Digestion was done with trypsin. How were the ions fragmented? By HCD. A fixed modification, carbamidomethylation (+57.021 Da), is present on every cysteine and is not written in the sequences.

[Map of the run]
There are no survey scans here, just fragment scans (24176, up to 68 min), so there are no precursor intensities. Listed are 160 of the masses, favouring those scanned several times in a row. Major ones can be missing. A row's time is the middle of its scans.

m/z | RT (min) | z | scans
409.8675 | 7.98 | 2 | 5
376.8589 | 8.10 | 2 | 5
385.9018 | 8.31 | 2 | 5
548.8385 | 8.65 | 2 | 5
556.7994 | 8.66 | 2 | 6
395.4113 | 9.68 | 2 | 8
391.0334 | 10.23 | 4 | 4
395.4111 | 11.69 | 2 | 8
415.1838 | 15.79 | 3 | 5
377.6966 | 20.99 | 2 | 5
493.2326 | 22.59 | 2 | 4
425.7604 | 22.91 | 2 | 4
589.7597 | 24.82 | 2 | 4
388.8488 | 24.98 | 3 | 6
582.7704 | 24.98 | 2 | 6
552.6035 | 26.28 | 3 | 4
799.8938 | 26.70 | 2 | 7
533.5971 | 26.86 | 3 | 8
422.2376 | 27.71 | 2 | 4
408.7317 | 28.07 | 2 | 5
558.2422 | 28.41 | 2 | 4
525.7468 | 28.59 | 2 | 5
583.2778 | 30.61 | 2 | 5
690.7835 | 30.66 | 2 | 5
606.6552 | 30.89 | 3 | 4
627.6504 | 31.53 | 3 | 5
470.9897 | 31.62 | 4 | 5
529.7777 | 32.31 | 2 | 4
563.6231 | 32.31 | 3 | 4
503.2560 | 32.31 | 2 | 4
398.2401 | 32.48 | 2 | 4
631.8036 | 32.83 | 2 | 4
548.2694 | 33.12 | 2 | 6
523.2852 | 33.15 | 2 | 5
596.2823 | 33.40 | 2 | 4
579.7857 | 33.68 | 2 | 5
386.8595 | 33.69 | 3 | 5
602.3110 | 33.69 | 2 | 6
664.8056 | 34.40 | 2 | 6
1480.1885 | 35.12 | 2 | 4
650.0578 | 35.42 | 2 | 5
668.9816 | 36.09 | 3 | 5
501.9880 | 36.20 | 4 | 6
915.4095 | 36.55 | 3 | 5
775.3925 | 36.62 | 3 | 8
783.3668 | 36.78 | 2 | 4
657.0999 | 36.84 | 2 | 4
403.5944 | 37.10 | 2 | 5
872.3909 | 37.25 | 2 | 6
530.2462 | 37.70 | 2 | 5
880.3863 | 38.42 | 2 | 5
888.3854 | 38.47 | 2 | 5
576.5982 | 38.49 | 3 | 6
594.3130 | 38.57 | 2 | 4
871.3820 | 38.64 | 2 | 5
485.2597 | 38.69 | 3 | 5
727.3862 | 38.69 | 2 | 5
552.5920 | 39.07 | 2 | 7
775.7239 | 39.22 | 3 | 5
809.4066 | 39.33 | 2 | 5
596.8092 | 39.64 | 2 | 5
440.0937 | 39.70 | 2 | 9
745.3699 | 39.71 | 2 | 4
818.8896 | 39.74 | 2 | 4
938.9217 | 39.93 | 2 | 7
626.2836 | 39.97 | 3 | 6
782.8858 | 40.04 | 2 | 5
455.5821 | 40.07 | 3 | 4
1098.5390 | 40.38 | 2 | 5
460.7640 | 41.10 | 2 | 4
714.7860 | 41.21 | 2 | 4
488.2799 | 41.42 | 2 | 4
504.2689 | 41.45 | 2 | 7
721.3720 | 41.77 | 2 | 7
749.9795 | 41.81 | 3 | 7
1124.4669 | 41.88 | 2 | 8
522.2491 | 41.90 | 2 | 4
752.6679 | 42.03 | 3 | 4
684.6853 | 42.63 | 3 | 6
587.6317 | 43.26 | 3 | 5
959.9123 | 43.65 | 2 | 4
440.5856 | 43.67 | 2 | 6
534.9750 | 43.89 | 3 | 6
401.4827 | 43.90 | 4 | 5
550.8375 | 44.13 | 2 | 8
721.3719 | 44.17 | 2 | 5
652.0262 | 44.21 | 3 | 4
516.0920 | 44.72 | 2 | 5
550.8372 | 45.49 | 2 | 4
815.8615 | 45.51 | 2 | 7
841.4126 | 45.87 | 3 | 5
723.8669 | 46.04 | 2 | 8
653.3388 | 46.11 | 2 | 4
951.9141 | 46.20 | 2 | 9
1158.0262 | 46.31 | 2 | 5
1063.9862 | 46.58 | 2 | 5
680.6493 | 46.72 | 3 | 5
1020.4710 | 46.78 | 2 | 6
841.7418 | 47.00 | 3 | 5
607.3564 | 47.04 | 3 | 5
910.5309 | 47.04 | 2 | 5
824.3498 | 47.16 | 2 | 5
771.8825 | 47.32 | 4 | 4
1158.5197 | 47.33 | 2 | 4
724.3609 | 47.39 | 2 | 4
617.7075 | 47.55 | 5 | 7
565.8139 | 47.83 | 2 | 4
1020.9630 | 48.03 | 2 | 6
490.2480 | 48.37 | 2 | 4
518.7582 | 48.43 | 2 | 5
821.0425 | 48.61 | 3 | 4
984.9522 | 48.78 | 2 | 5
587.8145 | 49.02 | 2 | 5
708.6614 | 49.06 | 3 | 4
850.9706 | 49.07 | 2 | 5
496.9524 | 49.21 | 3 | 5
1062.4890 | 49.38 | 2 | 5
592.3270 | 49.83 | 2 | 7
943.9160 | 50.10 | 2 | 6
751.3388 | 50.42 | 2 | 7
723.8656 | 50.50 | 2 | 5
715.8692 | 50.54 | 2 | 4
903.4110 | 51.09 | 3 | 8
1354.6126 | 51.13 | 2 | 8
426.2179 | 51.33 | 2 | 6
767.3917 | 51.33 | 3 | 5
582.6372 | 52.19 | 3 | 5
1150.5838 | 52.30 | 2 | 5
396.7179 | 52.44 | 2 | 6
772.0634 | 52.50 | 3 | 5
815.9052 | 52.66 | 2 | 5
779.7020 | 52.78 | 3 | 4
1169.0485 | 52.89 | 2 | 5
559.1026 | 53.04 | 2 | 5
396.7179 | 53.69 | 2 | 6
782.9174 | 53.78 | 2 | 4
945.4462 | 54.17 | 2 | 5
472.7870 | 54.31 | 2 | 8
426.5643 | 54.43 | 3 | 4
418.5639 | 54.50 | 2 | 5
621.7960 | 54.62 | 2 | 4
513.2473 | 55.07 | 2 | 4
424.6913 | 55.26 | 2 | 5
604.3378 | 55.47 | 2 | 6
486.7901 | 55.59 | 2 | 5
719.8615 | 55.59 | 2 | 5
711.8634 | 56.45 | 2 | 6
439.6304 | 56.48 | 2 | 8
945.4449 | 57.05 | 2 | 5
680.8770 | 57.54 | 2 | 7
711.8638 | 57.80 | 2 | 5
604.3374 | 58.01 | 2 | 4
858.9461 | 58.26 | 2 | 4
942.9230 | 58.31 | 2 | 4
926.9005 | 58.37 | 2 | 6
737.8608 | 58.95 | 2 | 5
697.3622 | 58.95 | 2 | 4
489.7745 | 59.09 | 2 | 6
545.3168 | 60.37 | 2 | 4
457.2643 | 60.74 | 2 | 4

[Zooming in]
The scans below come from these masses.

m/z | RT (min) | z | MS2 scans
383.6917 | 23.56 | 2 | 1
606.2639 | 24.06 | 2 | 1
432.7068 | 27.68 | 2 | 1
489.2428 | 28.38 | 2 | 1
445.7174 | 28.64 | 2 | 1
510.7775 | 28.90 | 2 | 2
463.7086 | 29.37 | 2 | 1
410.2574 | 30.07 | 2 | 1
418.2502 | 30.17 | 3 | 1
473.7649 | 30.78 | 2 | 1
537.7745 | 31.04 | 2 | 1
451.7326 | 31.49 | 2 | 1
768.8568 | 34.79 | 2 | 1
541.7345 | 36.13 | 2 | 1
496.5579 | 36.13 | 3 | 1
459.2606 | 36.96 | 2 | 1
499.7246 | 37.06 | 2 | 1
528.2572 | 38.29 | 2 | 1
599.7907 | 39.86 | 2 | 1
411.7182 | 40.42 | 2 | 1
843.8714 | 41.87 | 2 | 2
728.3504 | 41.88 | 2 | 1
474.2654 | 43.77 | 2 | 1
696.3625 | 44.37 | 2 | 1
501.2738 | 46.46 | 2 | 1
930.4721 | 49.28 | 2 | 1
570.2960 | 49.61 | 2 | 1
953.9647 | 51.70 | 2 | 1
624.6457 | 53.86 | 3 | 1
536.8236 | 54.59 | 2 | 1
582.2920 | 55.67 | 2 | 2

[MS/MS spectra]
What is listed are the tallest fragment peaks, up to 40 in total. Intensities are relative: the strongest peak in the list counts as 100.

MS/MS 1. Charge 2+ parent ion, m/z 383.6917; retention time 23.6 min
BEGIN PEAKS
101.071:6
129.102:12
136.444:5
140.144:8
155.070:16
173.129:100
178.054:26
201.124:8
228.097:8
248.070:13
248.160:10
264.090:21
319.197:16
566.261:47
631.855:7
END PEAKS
Fragment annotation: 173.129 a2 | 566.261 y5 | 319.197 y3 | 248.070 internal-SC | 129.102 y1-H2O | 248.160 y2 | 201.124 b2
Possible peptides: {"TVSCATK": "55%"}

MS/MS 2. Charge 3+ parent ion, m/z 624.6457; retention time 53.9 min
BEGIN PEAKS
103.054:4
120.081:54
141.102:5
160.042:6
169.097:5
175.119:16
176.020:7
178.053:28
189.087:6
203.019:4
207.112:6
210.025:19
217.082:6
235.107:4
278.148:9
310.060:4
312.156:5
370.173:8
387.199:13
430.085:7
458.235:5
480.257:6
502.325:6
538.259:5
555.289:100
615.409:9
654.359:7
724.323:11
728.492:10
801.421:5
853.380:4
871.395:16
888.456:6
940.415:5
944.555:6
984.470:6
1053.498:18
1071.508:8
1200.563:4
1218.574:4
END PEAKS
Fragment annotation: 555.289 y5 | 120.081 F immonium | 1053.498 b10-H2O | 871.395 b8 | 175.119 y1 | 387.199 y3 | 724.323 b7 | 278.148 y5 2+ | 370.173 y3-NH3 | 1071.508 b10 | 654.359 y6 | 480.257 b5 | 888.456 y8 | 207.112 internal-SF-CO | 984.470 b9 | 169.097 b2-H2O | 801.421 y7 | 538.259 y5-NH3 | 458.235 y4 | 1200.563 b11-H2O | 1218.574 b11 | 235.107 internal-SF | 853.380 b8-H2O
Possible peptides: {"SVGHVDEFLSFVPAPDR": "99%"}

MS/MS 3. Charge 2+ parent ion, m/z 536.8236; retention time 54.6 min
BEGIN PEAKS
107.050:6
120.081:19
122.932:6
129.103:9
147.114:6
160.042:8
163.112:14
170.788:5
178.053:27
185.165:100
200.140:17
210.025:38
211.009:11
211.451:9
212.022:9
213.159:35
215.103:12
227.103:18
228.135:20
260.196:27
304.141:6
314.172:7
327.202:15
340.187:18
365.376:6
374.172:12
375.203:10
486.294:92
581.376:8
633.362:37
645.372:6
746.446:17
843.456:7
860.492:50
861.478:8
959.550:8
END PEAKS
Fragment annotation: 185.165 a2 | 486.294 y4 | 860.492 y7 | 633.362 y5 | 213.159 b2 | 260.196 y2 | 228.135 internal-NL | 120.081 F immonium | 227.103 internal-PE | 340.187 internal-PEI | 746.446 y6 | 200.140 internal-NL-CO | 327.202 b3 | 374.172 internal-FPE | 375.203 internal-NLF | 129.103 y1-H2O | 959.550 y8 | 843.456 y7-NH3 | 147.114 y1
Possible peptides: {"LVNLFPEIK": "99%"}

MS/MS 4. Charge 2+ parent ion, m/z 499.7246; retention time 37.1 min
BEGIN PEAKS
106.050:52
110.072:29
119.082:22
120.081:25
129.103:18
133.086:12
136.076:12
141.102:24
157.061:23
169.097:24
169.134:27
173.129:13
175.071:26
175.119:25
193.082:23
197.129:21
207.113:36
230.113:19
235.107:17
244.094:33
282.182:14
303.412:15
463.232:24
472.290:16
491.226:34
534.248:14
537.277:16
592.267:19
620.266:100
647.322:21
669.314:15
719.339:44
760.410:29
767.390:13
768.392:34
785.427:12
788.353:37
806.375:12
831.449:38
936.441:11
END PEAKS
Fragment annotation: no ion series assigned
Possible peptides: none found

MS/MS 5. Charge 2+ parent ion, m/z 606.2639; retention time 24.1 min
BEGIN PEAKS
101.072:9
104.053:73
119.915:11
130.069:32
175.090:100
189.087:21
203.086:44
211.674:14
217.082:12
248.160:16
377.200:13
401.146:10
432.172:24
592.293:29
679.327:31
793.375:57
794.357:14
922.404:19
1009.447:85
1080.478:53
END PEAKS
Fragment annotation: 175.090 a2 | 1009.447 y9 | 104.053 M immonium | 793.375 y7 | 1080.478 y10 | 203.086 b2 | 679.327 y6 | 592.293 y5 | 432.172 internal-SSQE | 189.087 internal-SE-CO | 922.404 y8 | 248.160 y2 | 377.200 y3 | 217.082 internal-SE | 401.146 b4-H2O | 101.072 Q immonium
Possible peptides: {"MASENSSQETK": "99%"}

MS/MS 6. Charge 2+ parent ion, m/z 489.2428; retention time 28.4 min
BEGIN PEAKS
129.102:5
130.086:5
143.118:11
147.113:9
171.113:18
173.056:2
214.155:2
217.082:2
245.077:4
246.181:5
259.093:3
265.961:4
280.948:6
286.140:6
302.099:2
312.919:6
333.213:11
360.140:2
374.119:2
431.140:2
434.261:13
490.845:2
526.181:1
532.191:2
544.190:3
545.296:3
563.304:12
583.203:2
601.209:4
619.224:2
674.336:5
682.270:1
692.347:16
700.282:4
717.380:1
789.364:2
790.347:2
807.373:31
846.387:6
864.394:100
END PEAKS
Fragment annotation: 864.394 y8 | 807.373 y7 | 171.113 b2 | 692.347 y6 | 434.261 y4 | 563.304 y5 | 143.118 a2 | 333.213 y3 | 147.113 y1 | 286.140 b3 | 846.387 y8-H2O | 129.102 y1-H2O | 130.086 y1-NH3 | 246.181 y2 | 674.336 y6-H2O | 245.077 internal-DE | 259.093 internal-EE | 545.296 y5-H2O | 374.119 internal-DEE | 302.099 internal-GDE | 173.056 internal-GD | 789.364 y7-H2O | 217.082 internal-DE-CO | 360.140 internal-EET | 790.347 y7-NH3 | 431.140 internal-GDEE
Possible peptides: {"LGDEETSVK": "99%"}

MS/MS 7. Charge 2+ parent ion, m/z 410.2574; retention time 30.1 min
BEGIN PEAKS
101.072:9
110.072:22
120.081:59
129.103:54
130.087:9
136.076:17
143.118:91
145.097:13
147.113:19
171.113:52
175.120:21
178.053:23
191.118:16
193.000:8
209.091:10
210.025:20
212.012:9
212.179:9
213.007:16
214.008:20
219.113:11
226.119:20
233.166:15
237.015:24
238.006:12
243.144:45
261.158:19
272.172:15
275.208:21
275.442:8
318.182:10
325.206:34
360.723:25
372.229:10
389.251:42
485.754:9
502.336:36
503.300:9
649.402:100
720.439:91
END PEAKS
Fragment annotation: 649.402 y5 | 720.439 y6 | 143.118 a2 | 120.081 F immonium | 129.103 y1-H2O | 171.113 b2 | 243.144 internal-NK | 389.251 y3 | 502.336 y4 | 325.206 y5 2+ | 360.723 y6 2+ | 275.208 y2 | 147.113 y1 | 261.158 internal-FL | 191.118 internal-AF-CO | 233.166 internal-FL-CO | 219.113 internal-AF | 318.182 b3 | 372.229 y3-NH3 | 503.300 internal-FLNK | 130.087 y1-NH3
Possible peptides: {"VAFLNKK": "98%"}

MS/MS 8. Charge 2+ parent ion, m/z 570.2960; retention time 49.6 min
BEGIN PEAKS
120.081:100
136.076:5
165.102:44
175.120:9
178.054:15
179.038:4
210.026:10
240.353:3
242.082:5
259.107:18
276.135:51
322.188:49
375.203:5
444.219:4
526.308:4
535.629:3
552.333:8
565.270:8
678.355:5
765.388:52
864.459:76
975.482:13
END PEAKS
Fragment annotation: 120.081 F immonium | 864.459 y7 | 765.388 y6 | 276.135 b2 | 322.188 y2 | 259.107 b2-NH3 | 975.482 y8-NH3 | 175.120 y1 | 565.270 y4 | 375.203 b3 | 678.355 y5 | 444.219 b4-H2O
Possible peptides: {"FQVSIQDFR": "99%"}

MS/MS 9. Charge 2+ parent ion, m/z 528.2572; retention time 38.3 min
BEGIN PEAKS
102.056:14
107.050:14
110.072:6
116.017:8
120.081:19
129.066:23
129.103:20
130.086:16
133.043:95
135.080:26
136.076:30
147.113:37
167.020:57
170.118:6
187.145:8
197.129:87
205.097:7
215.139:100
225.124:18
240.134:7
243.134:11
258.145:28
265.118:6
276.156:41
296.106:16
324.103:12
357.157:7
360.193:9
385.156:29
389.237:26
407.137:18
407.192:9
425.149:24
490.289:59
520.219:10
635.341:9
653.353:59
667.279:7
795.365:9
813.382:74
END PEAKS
Fragment annotation: 215.139 a2 | 133.043 C(cam) immonium | 813.382 y6 | 653.353 y5 | 490.289 y4 | 276.156 y2 | 147.113 y1 | 136.076 Y immonium | 385.156 b3-H2O | 258.145 y2-H2O | 389.237 y3 | 425.149 internal-CYT | 129.103 y1-H2O | 407.137 internal-CYT-H2O | 225.124 b2-H2O | 130.086 y1-NH3 | 296.106 internal-CY-CO | 102.056 a1 | 324.103 internal-CY | 243.134 b2 | 407.192 y6 2+ | 795.365 y6-H2O | 635.341 y5-H2O | 667.279 b5 | 265.118 internal-YT
Possible peptides: {"EICYTLEK": "99%"}

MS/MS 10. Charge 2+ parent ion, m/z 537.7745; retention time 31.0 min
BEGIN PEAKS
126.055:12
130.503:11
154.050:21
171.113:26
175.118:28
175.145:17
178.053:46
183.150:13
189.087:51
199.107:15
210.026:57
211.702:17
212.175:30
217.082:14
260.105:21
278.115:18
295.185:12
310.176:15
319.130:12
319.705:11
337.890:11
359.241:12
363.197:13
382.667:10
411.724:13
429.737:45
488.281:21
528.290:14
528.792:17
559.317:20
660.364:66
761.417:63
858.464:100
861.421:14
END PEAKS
Fragment annotation: 858.464 y8 | 660.364 y6 | 761.417 y7 | 189.087 a2 | 429.737 y8 2+ | 175.118 y1 | 171.113 internal-PT-CO | 488.281 y4 | 559.317 y5 | 199.107 internal-PT | 217.082 b2 | 359.241 y3
Possible peptides: {"SEPTTAEIAR": "99%"}

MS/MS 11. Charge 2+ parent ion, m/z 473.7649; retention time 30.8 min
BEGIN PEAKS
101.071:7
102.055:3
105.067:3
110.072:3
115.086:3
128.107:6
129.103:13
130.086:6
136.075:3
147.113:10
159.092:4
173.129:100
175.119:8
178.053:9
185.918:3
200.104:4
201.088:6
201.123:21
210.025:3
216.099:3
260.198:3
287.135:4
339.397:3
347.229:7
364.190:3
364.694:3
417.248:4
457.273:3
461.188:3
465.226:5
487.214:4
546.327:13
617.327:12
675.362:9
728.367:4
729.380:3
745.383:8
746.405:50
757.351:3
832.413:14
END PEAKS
Fragment annotation: 173.129 a2 | 746.405 y7 | 201.123 b2 | 546.327 y5 | 129.103 y1-H2O | 147.113 y1 | 675.362 y6 | 101.071 Q immonium | 347.229 y3 | 130.086 y1-NH3 | 201.088 internal-AE | 287.135 internal-AQS | 200.104 internal-AQ | 457.273 y4-H2O | 216.099 internal-QS | 729.380 y7-NH3 | 260.198 y2 | 102.055 E immonium
Possible peptides: {"SIAEAQSIK": "95%"}

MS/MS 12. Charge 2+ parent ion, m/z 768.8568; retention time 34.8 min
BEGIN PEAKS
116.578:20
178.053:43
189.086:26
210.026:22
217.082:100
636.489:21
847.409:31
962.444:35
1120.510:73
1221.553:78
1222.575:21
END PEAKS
Fragment annotation: 217.082 b2 | 1221.553 y11 | 1120.510 y10 | 962.444 y8 | 847.409 y7 | 189.086 a2
Possible peptides: {"SEVTGTDTEDEVVR": "90%"}

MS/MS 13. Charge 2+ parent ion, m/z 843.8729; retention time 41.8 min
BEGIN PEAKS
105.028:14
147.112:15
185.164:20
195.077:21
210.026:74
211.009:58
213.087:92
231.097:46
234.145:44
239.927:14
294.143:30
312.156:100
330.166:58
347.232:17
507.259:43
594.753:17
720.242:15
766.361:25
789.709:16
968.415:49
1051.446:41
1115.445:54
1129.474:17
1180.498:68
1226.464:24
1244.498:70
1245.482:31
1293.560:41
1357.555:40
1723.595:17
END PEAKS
Fragment annotation: 312.156 b3-H2O | 213.087 b2-H2O | 1244.498 y10 | 1180.498 b10 | 330.166 b3 | 1115.445 y9 | 968.415 y8 | 231.097 b2 | 234.145 y2 | 507.259 y4 | 766.361 y6 | 1226.464 y10-H2O | 347.232 y3 | 147.112 y1
Possible peptides: {"ETVIEM[+15.9949]SDQMCLSK": "99%"}

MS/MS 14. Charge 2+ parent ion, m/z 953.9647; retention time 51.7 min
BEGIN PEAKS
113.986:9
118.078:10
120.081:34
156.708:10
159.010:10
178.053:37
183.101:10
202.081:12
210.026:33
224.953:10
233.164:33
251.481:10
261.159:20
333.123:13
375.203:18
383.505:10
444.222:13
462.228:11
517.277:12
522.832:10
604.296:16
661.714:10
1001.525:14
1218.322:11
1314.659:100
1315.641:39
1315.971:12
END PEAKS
Fragment annotation: 1314.659 y12 | 120.081 F immonium | 233.164 a2 | 261.159 b2 | 375.203 b3 | 604.296 y5 | 1001.525 y9 | 444.222 b4-H2O | 333.123 internal-NSM | 202.081 internal-NS | 462.228 b4
Possible peptides: {"FINSMPTDANVLNEVDK": "90%"}

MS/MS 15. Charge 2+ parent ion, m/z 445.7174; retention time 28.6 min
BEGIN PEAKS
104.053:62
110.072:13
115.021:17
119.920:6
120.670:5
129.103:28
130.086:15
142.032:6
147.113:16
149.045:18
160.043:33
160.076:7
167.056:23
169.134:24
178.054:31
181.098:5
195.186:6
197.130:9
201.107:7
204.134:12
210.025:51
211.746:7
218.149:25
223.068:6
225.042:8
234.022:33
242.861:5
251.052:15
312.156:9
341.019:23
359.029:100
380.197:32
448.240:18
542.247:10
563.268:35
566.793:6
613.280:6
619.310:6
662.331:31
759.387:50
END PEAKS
Fragment annotation: 104.053 M immonium | 759.387 y7 | 563.268 y5 | 380.197 y7 2+ | 662.331 y6 | 129.103 y1-H2O | 218.149 y2 | 448.240 y4 | 147.113 y1 | 130.086 y1-NH3 | 542.247 internal-PVDTE | 312.156 internal-PVD | 201.107 a2 | 613.280 internal-PVDTEA
Possible peptides: {"MPVDTEAK": "99%"}

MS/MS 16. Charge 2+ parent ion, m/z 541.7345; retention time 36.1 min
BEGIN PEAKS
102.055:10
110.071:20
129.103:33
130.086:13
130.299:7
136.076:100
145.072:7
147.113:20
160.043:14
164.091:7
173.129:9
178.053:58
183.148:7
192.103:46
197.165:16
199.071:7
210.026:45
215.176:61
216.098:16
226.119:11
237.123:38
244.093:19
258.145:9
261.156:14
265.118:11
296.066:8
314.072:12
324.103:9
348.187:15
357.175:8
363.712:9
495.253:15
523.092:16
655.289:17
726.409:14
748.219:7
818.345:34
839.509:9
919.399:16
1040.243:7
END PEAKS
Fragment annotation: 136.076 Y immonium | 237.123 a2 | 818.345 y6 | 129.103 y1-H2O | 147.113 y1 | 655.289 y5 | 919.399 y7 | 348.187 y3 | 495.253 y4 | 261.156 y2 | 130.086 y1-NH3 | 265.118 b2
Possible peptides: {"YTYCFSNK": "99%"}

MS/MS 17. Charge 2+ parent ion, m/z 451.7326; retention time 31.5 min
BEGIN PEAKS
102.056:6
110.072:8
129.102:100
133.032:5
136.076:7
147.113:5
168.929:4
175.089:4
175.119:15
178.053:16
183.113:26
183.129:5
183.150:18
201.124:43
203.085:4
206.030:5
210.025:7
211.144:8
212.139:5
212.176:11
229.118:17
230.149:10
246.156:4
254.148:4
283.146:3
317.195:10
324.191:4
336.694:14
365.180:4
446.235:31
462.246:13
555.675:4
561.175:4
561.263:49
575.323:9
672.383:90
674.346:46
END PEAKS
Fragment annotation: 561.263 y5 | 674.346 y6 | 201.124 a2 | 446.235 y4 | 229.118 b2 | 175.119 y1 | 317.195 y3 | 102.056 a1 | 324.191 b3-H2O | 246.156 y2
Possible peptides: {"EVLDEAAR": "99%"}

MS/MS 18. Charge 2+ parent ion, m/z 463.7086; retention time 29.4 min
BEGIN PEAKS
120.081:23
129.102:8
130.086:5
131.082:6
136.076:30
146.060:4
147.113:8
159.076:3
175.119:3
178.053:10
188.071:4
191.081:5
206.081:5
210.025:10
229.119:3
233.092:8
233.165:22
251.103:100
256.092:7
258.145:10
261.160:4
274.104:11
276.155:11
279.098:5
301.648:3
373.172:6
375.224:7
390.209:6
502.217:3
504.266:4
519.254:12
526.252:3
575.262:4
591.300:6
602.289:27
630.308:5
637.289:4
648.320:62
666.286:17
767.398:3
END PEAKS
Fragment annotation: 251.103 a2 | 648.320 y6 | 136.076 Y immonium | 276.155 y2 | 274.104 internal-GSE | 258.145 y2-H2O | 129.102 y1-H2O | 147.113 y1 | 375.224 y3 | 256.092 internal-GSE-H2O | 591.300 y5 | 373.172 internal-GSEV | 630.308 y6-H2O | 279.098 b2 | 130.086 y1-NH3 | 504.266 y4 | 229.119 internal-EV
Possible peptides: {"DYGSEVEK": "99%"}

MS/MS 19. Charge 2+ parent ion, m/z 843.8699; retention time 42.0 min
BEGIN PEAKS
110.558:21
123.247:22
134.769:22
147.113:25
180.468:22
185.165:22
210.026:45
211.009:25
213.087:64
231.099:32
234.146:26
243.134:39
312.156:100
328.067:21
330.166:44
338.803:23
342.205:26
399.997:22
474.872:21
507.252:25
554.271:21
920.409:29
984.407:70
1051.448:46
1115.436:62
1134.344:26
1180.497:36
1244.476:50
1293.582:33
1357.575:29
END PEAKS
The same precursor as scan 13 and at about the same time. A modification may sit on another residue here, which would move the fragments between the two sites. Recurring here: that scan's b2, b3, b10, y1, y2, y4, y9 and y10.
Fragment annotation: 312.156 b3-H2O | 984.407 y8 | 213.087 b2-H2O | 1115.436 y9 | 1244.476 y10 | 1051.448 y9-CH4SO | 330.166 b3 | 243.134 internal-IE | 1180.497 b10 | 1293.582 y11-CH4SO | 231.099 b2 | 1357.575 y11 | 920.409 y8-CH4SO | 234.146 y2 | 507.252 y4 | 147.113 y1 | 554.271 b5-H2O
Possible peptides: {"ETVIEMSDQM[+15.9949]CLSK": "99%"}

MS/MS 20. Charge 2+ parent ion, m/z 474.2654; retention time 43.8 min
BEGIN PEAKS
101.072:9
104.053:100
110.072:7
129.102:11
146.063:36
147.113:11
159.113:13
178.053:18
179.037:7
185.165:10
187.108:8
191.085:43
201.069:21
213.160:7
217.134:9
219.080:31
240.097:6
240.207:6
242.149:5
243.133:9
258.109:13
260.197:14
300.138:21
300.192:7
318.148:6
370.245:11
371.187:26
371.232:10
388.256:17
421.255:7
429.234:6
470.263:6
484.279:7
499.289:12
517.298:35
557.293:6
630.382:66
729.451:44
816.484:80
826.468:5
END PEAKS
Fragment annotation: 104.053 M immonium | 816.484 y7 | 630.382 y5 | 729.451 y6 | 191.085 a2 | 517.298 y4 | 219.080 b2 | 300.138 b3-H2O | 201.069 b2-H2O | 388.256 y3 | 260.197 y2 | 258.109 internal-EQ | 159.113 internal-SV-CO | 499.289 y4-H2O | 147.113 y1 | 129.102 y1-H2O | 370.245 y3-H2O | 371.232 y3-NH3 | 185.165 internal-VL-CO | 101.072 Q immonium | 243.133 internal-LE | 187.108 internal-SV | 300.192 internal-SVL | 484.279 internal-LEQL | 213.160 internal-VL | 429.234 internal-SVLE | 240.097 internal-EQ-H2O | 470.263 internal-VLEQ | 318.148 b3 | 242.149 internal-QL
Possible peptides: {"MSVLEQLK": "99%"}

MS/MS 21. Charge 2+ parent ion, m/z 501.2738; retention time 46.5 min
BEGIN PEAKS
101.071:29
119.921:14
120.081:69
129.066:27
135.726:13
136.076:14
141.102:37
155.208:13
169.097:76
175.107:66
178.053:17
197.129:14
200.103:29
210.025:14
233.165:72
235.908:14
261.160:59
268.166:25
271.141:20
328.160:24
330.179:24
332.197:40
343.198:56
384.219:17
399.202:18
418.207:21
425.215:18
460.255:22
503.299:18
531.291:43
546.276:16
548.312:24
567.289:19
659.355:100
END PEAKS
Fragment annotation: 659.355 b7 | 169.097 internal-PA | 233.165 a2 | 120.081 F immonium | 175.107 y2 | 261.160 b2 | 343.198 y4 | 531.291 b6 | 332.197 b3 | 141.102 internal-PA-CO | 200.103 internal-AQ | 101.071 Q immonium | 129.066 internal-AG | 268.166 internal-PAV | 328.160 internal-AGAQ | 460.255 b5 | 271.141 internal-AAGA | 503.299 a6
Possible peptides: {"LFAAGAQPAVG": "99%"}

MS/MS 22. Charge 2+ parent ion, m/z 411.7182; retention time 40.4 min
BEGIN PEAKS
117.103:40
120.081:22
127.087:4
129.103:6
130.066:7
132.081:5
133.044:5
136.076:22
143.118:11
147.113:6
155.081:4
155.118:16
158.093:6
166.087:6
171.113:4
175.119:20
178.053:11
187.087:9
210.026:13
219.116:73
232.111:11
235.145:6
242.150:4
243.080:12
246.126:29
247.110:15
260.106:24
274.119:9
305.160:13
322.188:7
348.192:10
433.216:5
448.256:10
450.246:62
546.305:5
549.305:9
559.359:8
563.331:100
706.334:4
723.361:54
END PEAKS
Fragment annotation: 563.331 y5 | 450.246 y4 | 723.361 y6 | 260.106 b2 | 120.081 F immonium | 175.119 y1 | 305.160 y2-NH3 | 232.111 a2 | 143.118 internal-LG-CO | 322.188 y2 | 158.093 y1-NH3 | 546.305 y5-NH3 | 133.044 C(cam) immonium | 433.216 y4-NH3 | 242.150 internal-LGA | 171.113 internal-LG | 706.334 y6-NH3
Possible peptides: {"VCLGAFR": "99%"}

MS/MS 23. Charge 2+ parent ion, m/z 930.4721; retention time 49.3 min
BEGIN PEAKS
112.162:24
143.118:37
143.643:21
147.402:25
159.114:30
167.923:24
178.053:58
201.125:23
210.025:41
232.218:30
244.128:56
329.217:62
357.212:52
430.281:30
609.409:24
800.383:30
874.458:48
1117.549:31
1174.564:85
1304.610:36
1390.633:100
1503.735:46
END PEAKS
Fragment annotation: 1390.633 y13 | 1174.564 y11 | 329.217 a4 | 244.128 b3 | 357.212 b4 | 874.458 y8 | 1503.735 y14 | 1117.549 y10 | 430.281 y4 | 159.114 a2 | 800.383 y15-NH3 2+
Possible peptides: {"SVGIISEGNETVEDIAAR": "90%"}

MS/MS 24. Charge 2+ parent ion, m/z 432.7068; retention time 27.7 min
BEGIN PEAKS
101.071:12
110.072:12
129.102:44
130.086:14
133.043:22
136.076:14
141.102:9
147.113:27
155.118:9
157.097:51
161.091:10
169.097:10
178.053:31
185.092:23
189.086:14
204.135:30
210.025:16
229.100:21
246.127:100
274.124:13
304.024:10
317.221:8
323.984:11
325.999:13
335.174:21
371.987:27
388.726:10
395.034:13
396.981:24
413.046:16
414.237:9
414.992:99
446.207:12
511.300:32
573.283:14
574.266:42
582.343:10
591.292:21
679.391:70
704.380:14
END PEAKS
Fragment annotation: 246.127 a2 | 129.102 y1-H2O | 574.266 y5-NH3 | 204.135 y2 | 147.113 y1 | 133.043 a1 | 335.174 y3 | 591.292 y5 | 704.380 y6 | 130.086 y1-NH3 | 274.124 b2 | 101.071 Q immonium | 446.207 y4-NH3
Possible peptides: {"CLQQMGK": "99%"}

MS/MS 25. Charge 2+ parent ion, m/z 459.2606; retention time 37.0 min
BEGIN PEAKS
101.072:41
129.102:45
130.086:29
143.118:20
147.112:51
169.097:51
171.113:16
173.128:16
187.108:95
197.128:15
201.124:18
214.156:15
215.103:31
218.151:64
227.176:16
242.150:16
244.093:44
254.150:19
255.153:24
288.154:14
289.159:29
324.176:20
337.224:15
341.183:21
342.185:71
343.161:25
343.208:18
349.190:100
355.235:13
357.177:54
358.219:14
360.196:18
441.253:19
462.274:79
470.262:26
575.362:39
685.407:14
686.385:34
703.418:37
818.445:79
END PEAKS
Fragment annotation: 349.190 y3 | 187.108 a2 | 818.445 y7 | 462.274 y4 | 218.151 y2 | 357.177 internal-DQI | 147.112 y1 | 129.102 y1-H2O | 244.093 internal-DQ | 101.072 Q immonium | 575.362 y5 | 703.418 y6 | 686.385 y6-NH3 | 215.103 b2 | 130.086 y1-NH3 | 470.262 internal-DQII | 343.161 b3 | 201.124 y2-NH3 | 242.150 internal-QI | 227.176 internal-II | 214.156 internal-QI-CO | 358.219 internal-IIM | 355.235 internal-QII
Possible peptides: {"VDQIIMAK": "99%"}

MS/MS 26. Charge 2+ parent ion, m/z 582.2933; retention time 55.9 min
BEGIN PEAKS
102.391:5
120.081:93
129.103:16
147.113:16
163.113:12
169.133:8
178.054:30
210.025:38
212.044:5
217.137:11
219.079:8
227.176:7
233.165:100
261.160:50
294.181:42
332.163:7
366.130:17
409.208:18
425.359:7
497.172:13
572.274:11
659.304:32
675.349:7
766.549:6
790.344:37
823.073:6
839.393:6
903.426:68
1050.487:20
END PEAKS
Fragment annotation: 233.165 a2 | 120.081 F immonium | 903.426 y7 | 261.160 b2 | 294.181 y2 | 790.344 y6 | 659.304 y5 | 1050.487 y8 | 409.208 y3 | 366.130 internal-SYD | 147.113 y1 | 129.103 y1-H2O | 497.172 internal-MSYD | 572.274 y4 | 219.079 internal-MS | 332.163 internal-LMS
Possible peptides: {"IFLMSYDFK": "99%"}

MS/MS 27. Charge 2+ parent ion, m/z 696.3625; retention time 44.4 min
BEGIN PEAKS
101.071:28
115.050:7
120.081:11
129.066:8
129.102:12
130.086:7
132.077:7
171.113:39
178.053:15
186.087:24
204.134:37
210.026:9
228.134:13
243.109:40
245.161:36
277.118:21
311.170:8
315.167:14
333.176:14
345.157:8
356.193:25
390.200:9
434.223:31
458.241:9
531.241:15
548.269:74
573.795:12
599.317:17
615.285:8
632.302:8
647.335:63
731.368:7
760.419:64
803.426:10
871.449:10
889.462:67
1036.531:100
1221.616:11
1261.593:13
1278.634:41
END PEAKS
Fragment annotation: 1036.531 y9 | 548.269 y5 | 889.462 y8 | 760.419 y7 | 647.335 y6 | 1278.634 y12 | 243.109 internal-GGQ | 171.113 b2 | 204.134 y2 | 434.223 y4 | 101.071 Q immonium | 356.193 b4 | 186.087 internal-GQ | 277.118 internal-FE | 531.241 y5-NH3 | 315.167 y3-H2O | 333.176 y3 | 228.134 b3 | 573.795 y10-H2O 2+ | 129.102 y1-H2O | 120.081 F immonium | 1221.616 y11 | 871.449 y8-H2O | 390.200 internal-FEL | 632.302 b6 | 115.050 internal-GG | 130.086 y1-NH3
Possible peptides: {"IGGQFELVNTEGK": "99%"}

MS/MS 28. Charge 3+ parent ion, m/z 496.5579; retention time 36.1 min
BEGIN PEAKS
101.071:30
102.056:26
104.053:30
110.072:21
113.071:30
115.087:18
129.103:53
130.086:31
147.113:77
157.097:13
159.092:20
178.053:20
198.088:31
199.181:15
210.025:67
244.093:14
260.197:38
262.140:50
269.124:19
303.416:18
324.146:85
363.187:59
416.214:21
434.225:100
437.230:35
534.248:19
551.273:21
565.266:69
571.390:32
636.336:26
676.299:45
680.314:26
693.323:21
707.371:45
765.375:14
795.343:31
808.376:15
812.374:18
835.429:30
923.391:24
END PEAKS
Fragment annotation: 434.225 y4 | 324.146 b2 | 147.113 y1 | 565.266 y5 | 363.187 y3 | 129.103 y1-H2O | 262.140 y2 | 676.299 y6-NH3 | 437.230 b3 | 130.086 y1-NH3 | 795.343 b6 | 101.071 Q immonium | 104.053 M immonium | 102.056 E immonium | 680.314 b5 | 551.273 b4 | 110.072 H immonium | 416.214 y4-H2O | 693.323 y6 | 159.092 W immonium | 534.248 b4-NH3 | 244.093 internal-NE
Possible peptides: {"WHLNEDQMATDK": "99%"}

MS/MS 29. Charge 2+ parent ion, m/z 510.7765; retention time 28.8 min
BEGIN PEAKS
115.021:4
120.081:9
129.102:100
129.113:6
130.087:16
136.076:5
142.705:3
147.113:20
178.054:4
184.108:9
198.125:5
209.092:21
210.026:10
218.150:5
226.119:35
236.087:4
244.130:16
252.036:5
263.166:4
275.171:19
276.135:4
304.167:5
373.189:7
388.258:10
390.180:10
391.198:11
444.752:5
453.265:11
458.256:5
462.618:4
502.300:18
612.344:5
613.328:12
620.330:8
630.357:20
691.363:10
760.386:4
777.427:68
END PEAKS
Fragment annotation: 129.102 y1-H2O | 777.427 y7 | 226.119 b2-H2O | 630.357 y6 | 147.113 y1 | 275.171 y3 | 502.300 y5 | 130.087 y1-NH3 | 244.130 b2 | 613.328 y6-NH3 | 391.198 b3 | 453.265 y8 2+ | 390.180 internal-FQN | 388.258 y4 | 120.081 F immonium | 373.189 b3-H2O | 218.150 y2 | 444.752 y8-NH3 2+ | 276.135 internal-FQ
Possible peptides: {"DKFQNIGAK": "99%"}

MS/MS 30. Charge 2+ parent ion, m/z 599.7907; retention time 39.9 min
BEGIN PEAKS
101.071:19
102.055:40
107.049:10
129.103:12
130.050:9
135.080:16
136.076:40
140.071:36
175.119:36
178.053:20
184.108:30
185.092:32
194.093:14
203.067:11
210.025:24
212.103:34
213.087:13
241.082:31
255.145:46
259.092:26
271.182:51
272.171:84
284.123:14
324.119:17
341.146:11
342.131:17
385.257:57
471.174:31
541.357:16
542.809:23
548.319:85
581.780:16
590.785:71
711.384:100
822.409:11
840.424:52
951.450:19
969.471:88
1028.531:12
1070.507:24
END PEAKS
Fragment annotation: 711.384 y5 | 969.471 y7 | 548.319 y4 | 272.171 y2 | 590.785 p-H2O 2+ | 385.257 y3 | 840.424 y6 | 255.145 y2-NH3 | 102.055 E immonium | 136.076 Y immonium | 175.119 y1 | 212.103 b2-H2O | 471.174 b4-NH3 | 241.082 internal-EE-H2O | 259.092 internal-EE | 1070.507 y8 | 101.071 a1 | 951.450 y7-H2O | 342.131 b3-NH3 | 213.087 b2-NH3 | 822.409 y6-H2O | 341.146 b3-H2O
Possible peptides: {"QTEEYYLPR": "99%"}

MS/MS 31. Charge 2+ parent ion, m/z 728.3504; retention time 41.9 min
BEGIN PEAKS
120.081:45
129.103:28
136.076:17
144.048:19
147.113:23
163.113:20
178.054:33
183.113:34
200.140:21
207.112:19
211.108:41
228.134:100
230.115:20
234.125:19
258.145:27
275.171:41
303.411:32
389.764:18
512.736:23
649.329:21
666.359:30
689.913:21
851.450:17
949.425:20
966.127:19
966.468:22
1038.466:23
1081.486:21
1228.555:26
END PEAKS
Fragment annotation: 228.134 b2 | 120.081 F immonium | 211.108 b2-NH3 | 275.171 y2 | 666.359 y5 | 129.103 y1-H2O | 258.145 y2-NH3 | 1228.555 y10 | 147.113 y1 | 966.468 y8 | 200.140 a2 | 649.329 y5-NH3 | 1081.486 y9 | 949.425 y8-NH3 | 851.450 y7
Possible peptides: {"LNFDDNASFR[+0.9840]QK": "90%"}

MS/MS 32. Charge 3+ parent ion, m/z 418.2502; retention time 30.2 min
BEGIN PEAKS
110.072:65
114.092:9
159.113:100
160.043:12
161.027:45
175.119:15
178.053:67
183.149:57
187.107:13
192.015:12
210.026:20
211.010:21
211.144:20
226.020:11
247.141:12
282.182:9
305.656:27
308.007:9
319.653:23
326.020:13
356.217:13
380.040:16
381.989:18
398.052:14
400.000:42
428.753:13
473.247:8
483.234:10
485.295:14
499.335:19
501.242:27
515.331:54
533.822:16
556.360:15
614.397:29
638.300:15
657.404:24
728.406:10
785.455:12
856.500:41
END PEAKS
Fragment annotation: 159.113 a2 | 856.500 y8 | 657.404 y6 | 499.335 y4 | 533.822 y10 2+ | 556.360 y5 | 485.295 y9 2+ | 428.753 y8 2+ | 187.107 b2 | 356.217 y10 3+ | 785.455 y7 | 282.182 internal-PIA
Possible peptides: {"SVPIAQTGPVRK": "99%"}
Probable second peptide in the scan: RADGTHVINLR (3+, m/z 417.90): 175.119 y1 | 501.242 b5 | 515.331 y4 | 614.397 y5 | 638.300 b6

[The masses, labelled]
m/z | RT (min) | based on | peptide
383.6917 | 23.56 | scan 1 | TVSCATK (uncertain)
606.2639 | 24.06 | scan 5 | MASENSSQETK
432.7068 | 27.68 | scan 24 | CLQQMGK
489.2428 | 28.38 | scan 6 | LGDEETSVK
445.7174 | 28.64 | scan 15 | MPVDTEAK
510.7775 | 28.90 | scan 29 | DKFQNIGAK
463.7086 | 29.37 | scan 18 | DYGSEVEK
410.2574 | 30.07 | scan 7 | VAFLNKK
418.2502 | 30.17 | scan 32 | SVPIAQTGPVRK
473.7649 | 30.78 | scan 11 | SIAEAQSIK
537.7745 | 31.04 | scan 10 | SEPTTAEIAR
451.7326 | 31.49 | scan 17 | EVLDEAAR
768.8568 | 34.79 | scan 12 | SEVTGTDTEDEVVR
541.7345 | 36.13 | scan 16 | YTYCFSNK
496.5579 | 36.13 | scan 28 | WHLNEDQMATDK
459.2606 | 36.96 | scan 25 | VDQIIMAK
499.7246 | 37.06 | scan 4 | unassigned
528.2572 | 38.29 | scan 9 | EICYTLEK
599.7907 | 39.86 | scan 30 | QTEEYYLPR
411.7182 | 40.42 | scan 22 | VCLGAFR
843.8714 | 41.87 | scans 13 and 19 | ETVIEM[+15.9949]SDQMCLSK
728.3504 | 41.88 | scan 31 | LNFDDNASFR[+0.9840]QK
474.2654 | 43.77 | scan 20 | MSVLEQLK
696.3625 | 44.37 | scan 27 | IGGQFELVNTEGK
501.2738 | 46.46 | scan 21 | LFAAGAQPAVG
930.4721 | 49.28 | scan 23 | SVGIISEGNETVEDIAAR
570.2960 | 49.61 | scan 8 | FQVSIQDFR
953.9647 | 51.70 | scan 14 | FINSMPTDANVLNEVDK
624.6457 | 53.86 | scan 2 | SVGHVDEFLSFVPAPDR
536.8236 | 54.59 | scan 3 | LVNLFPEIK
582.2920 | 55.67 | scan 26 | IFLMSYDFK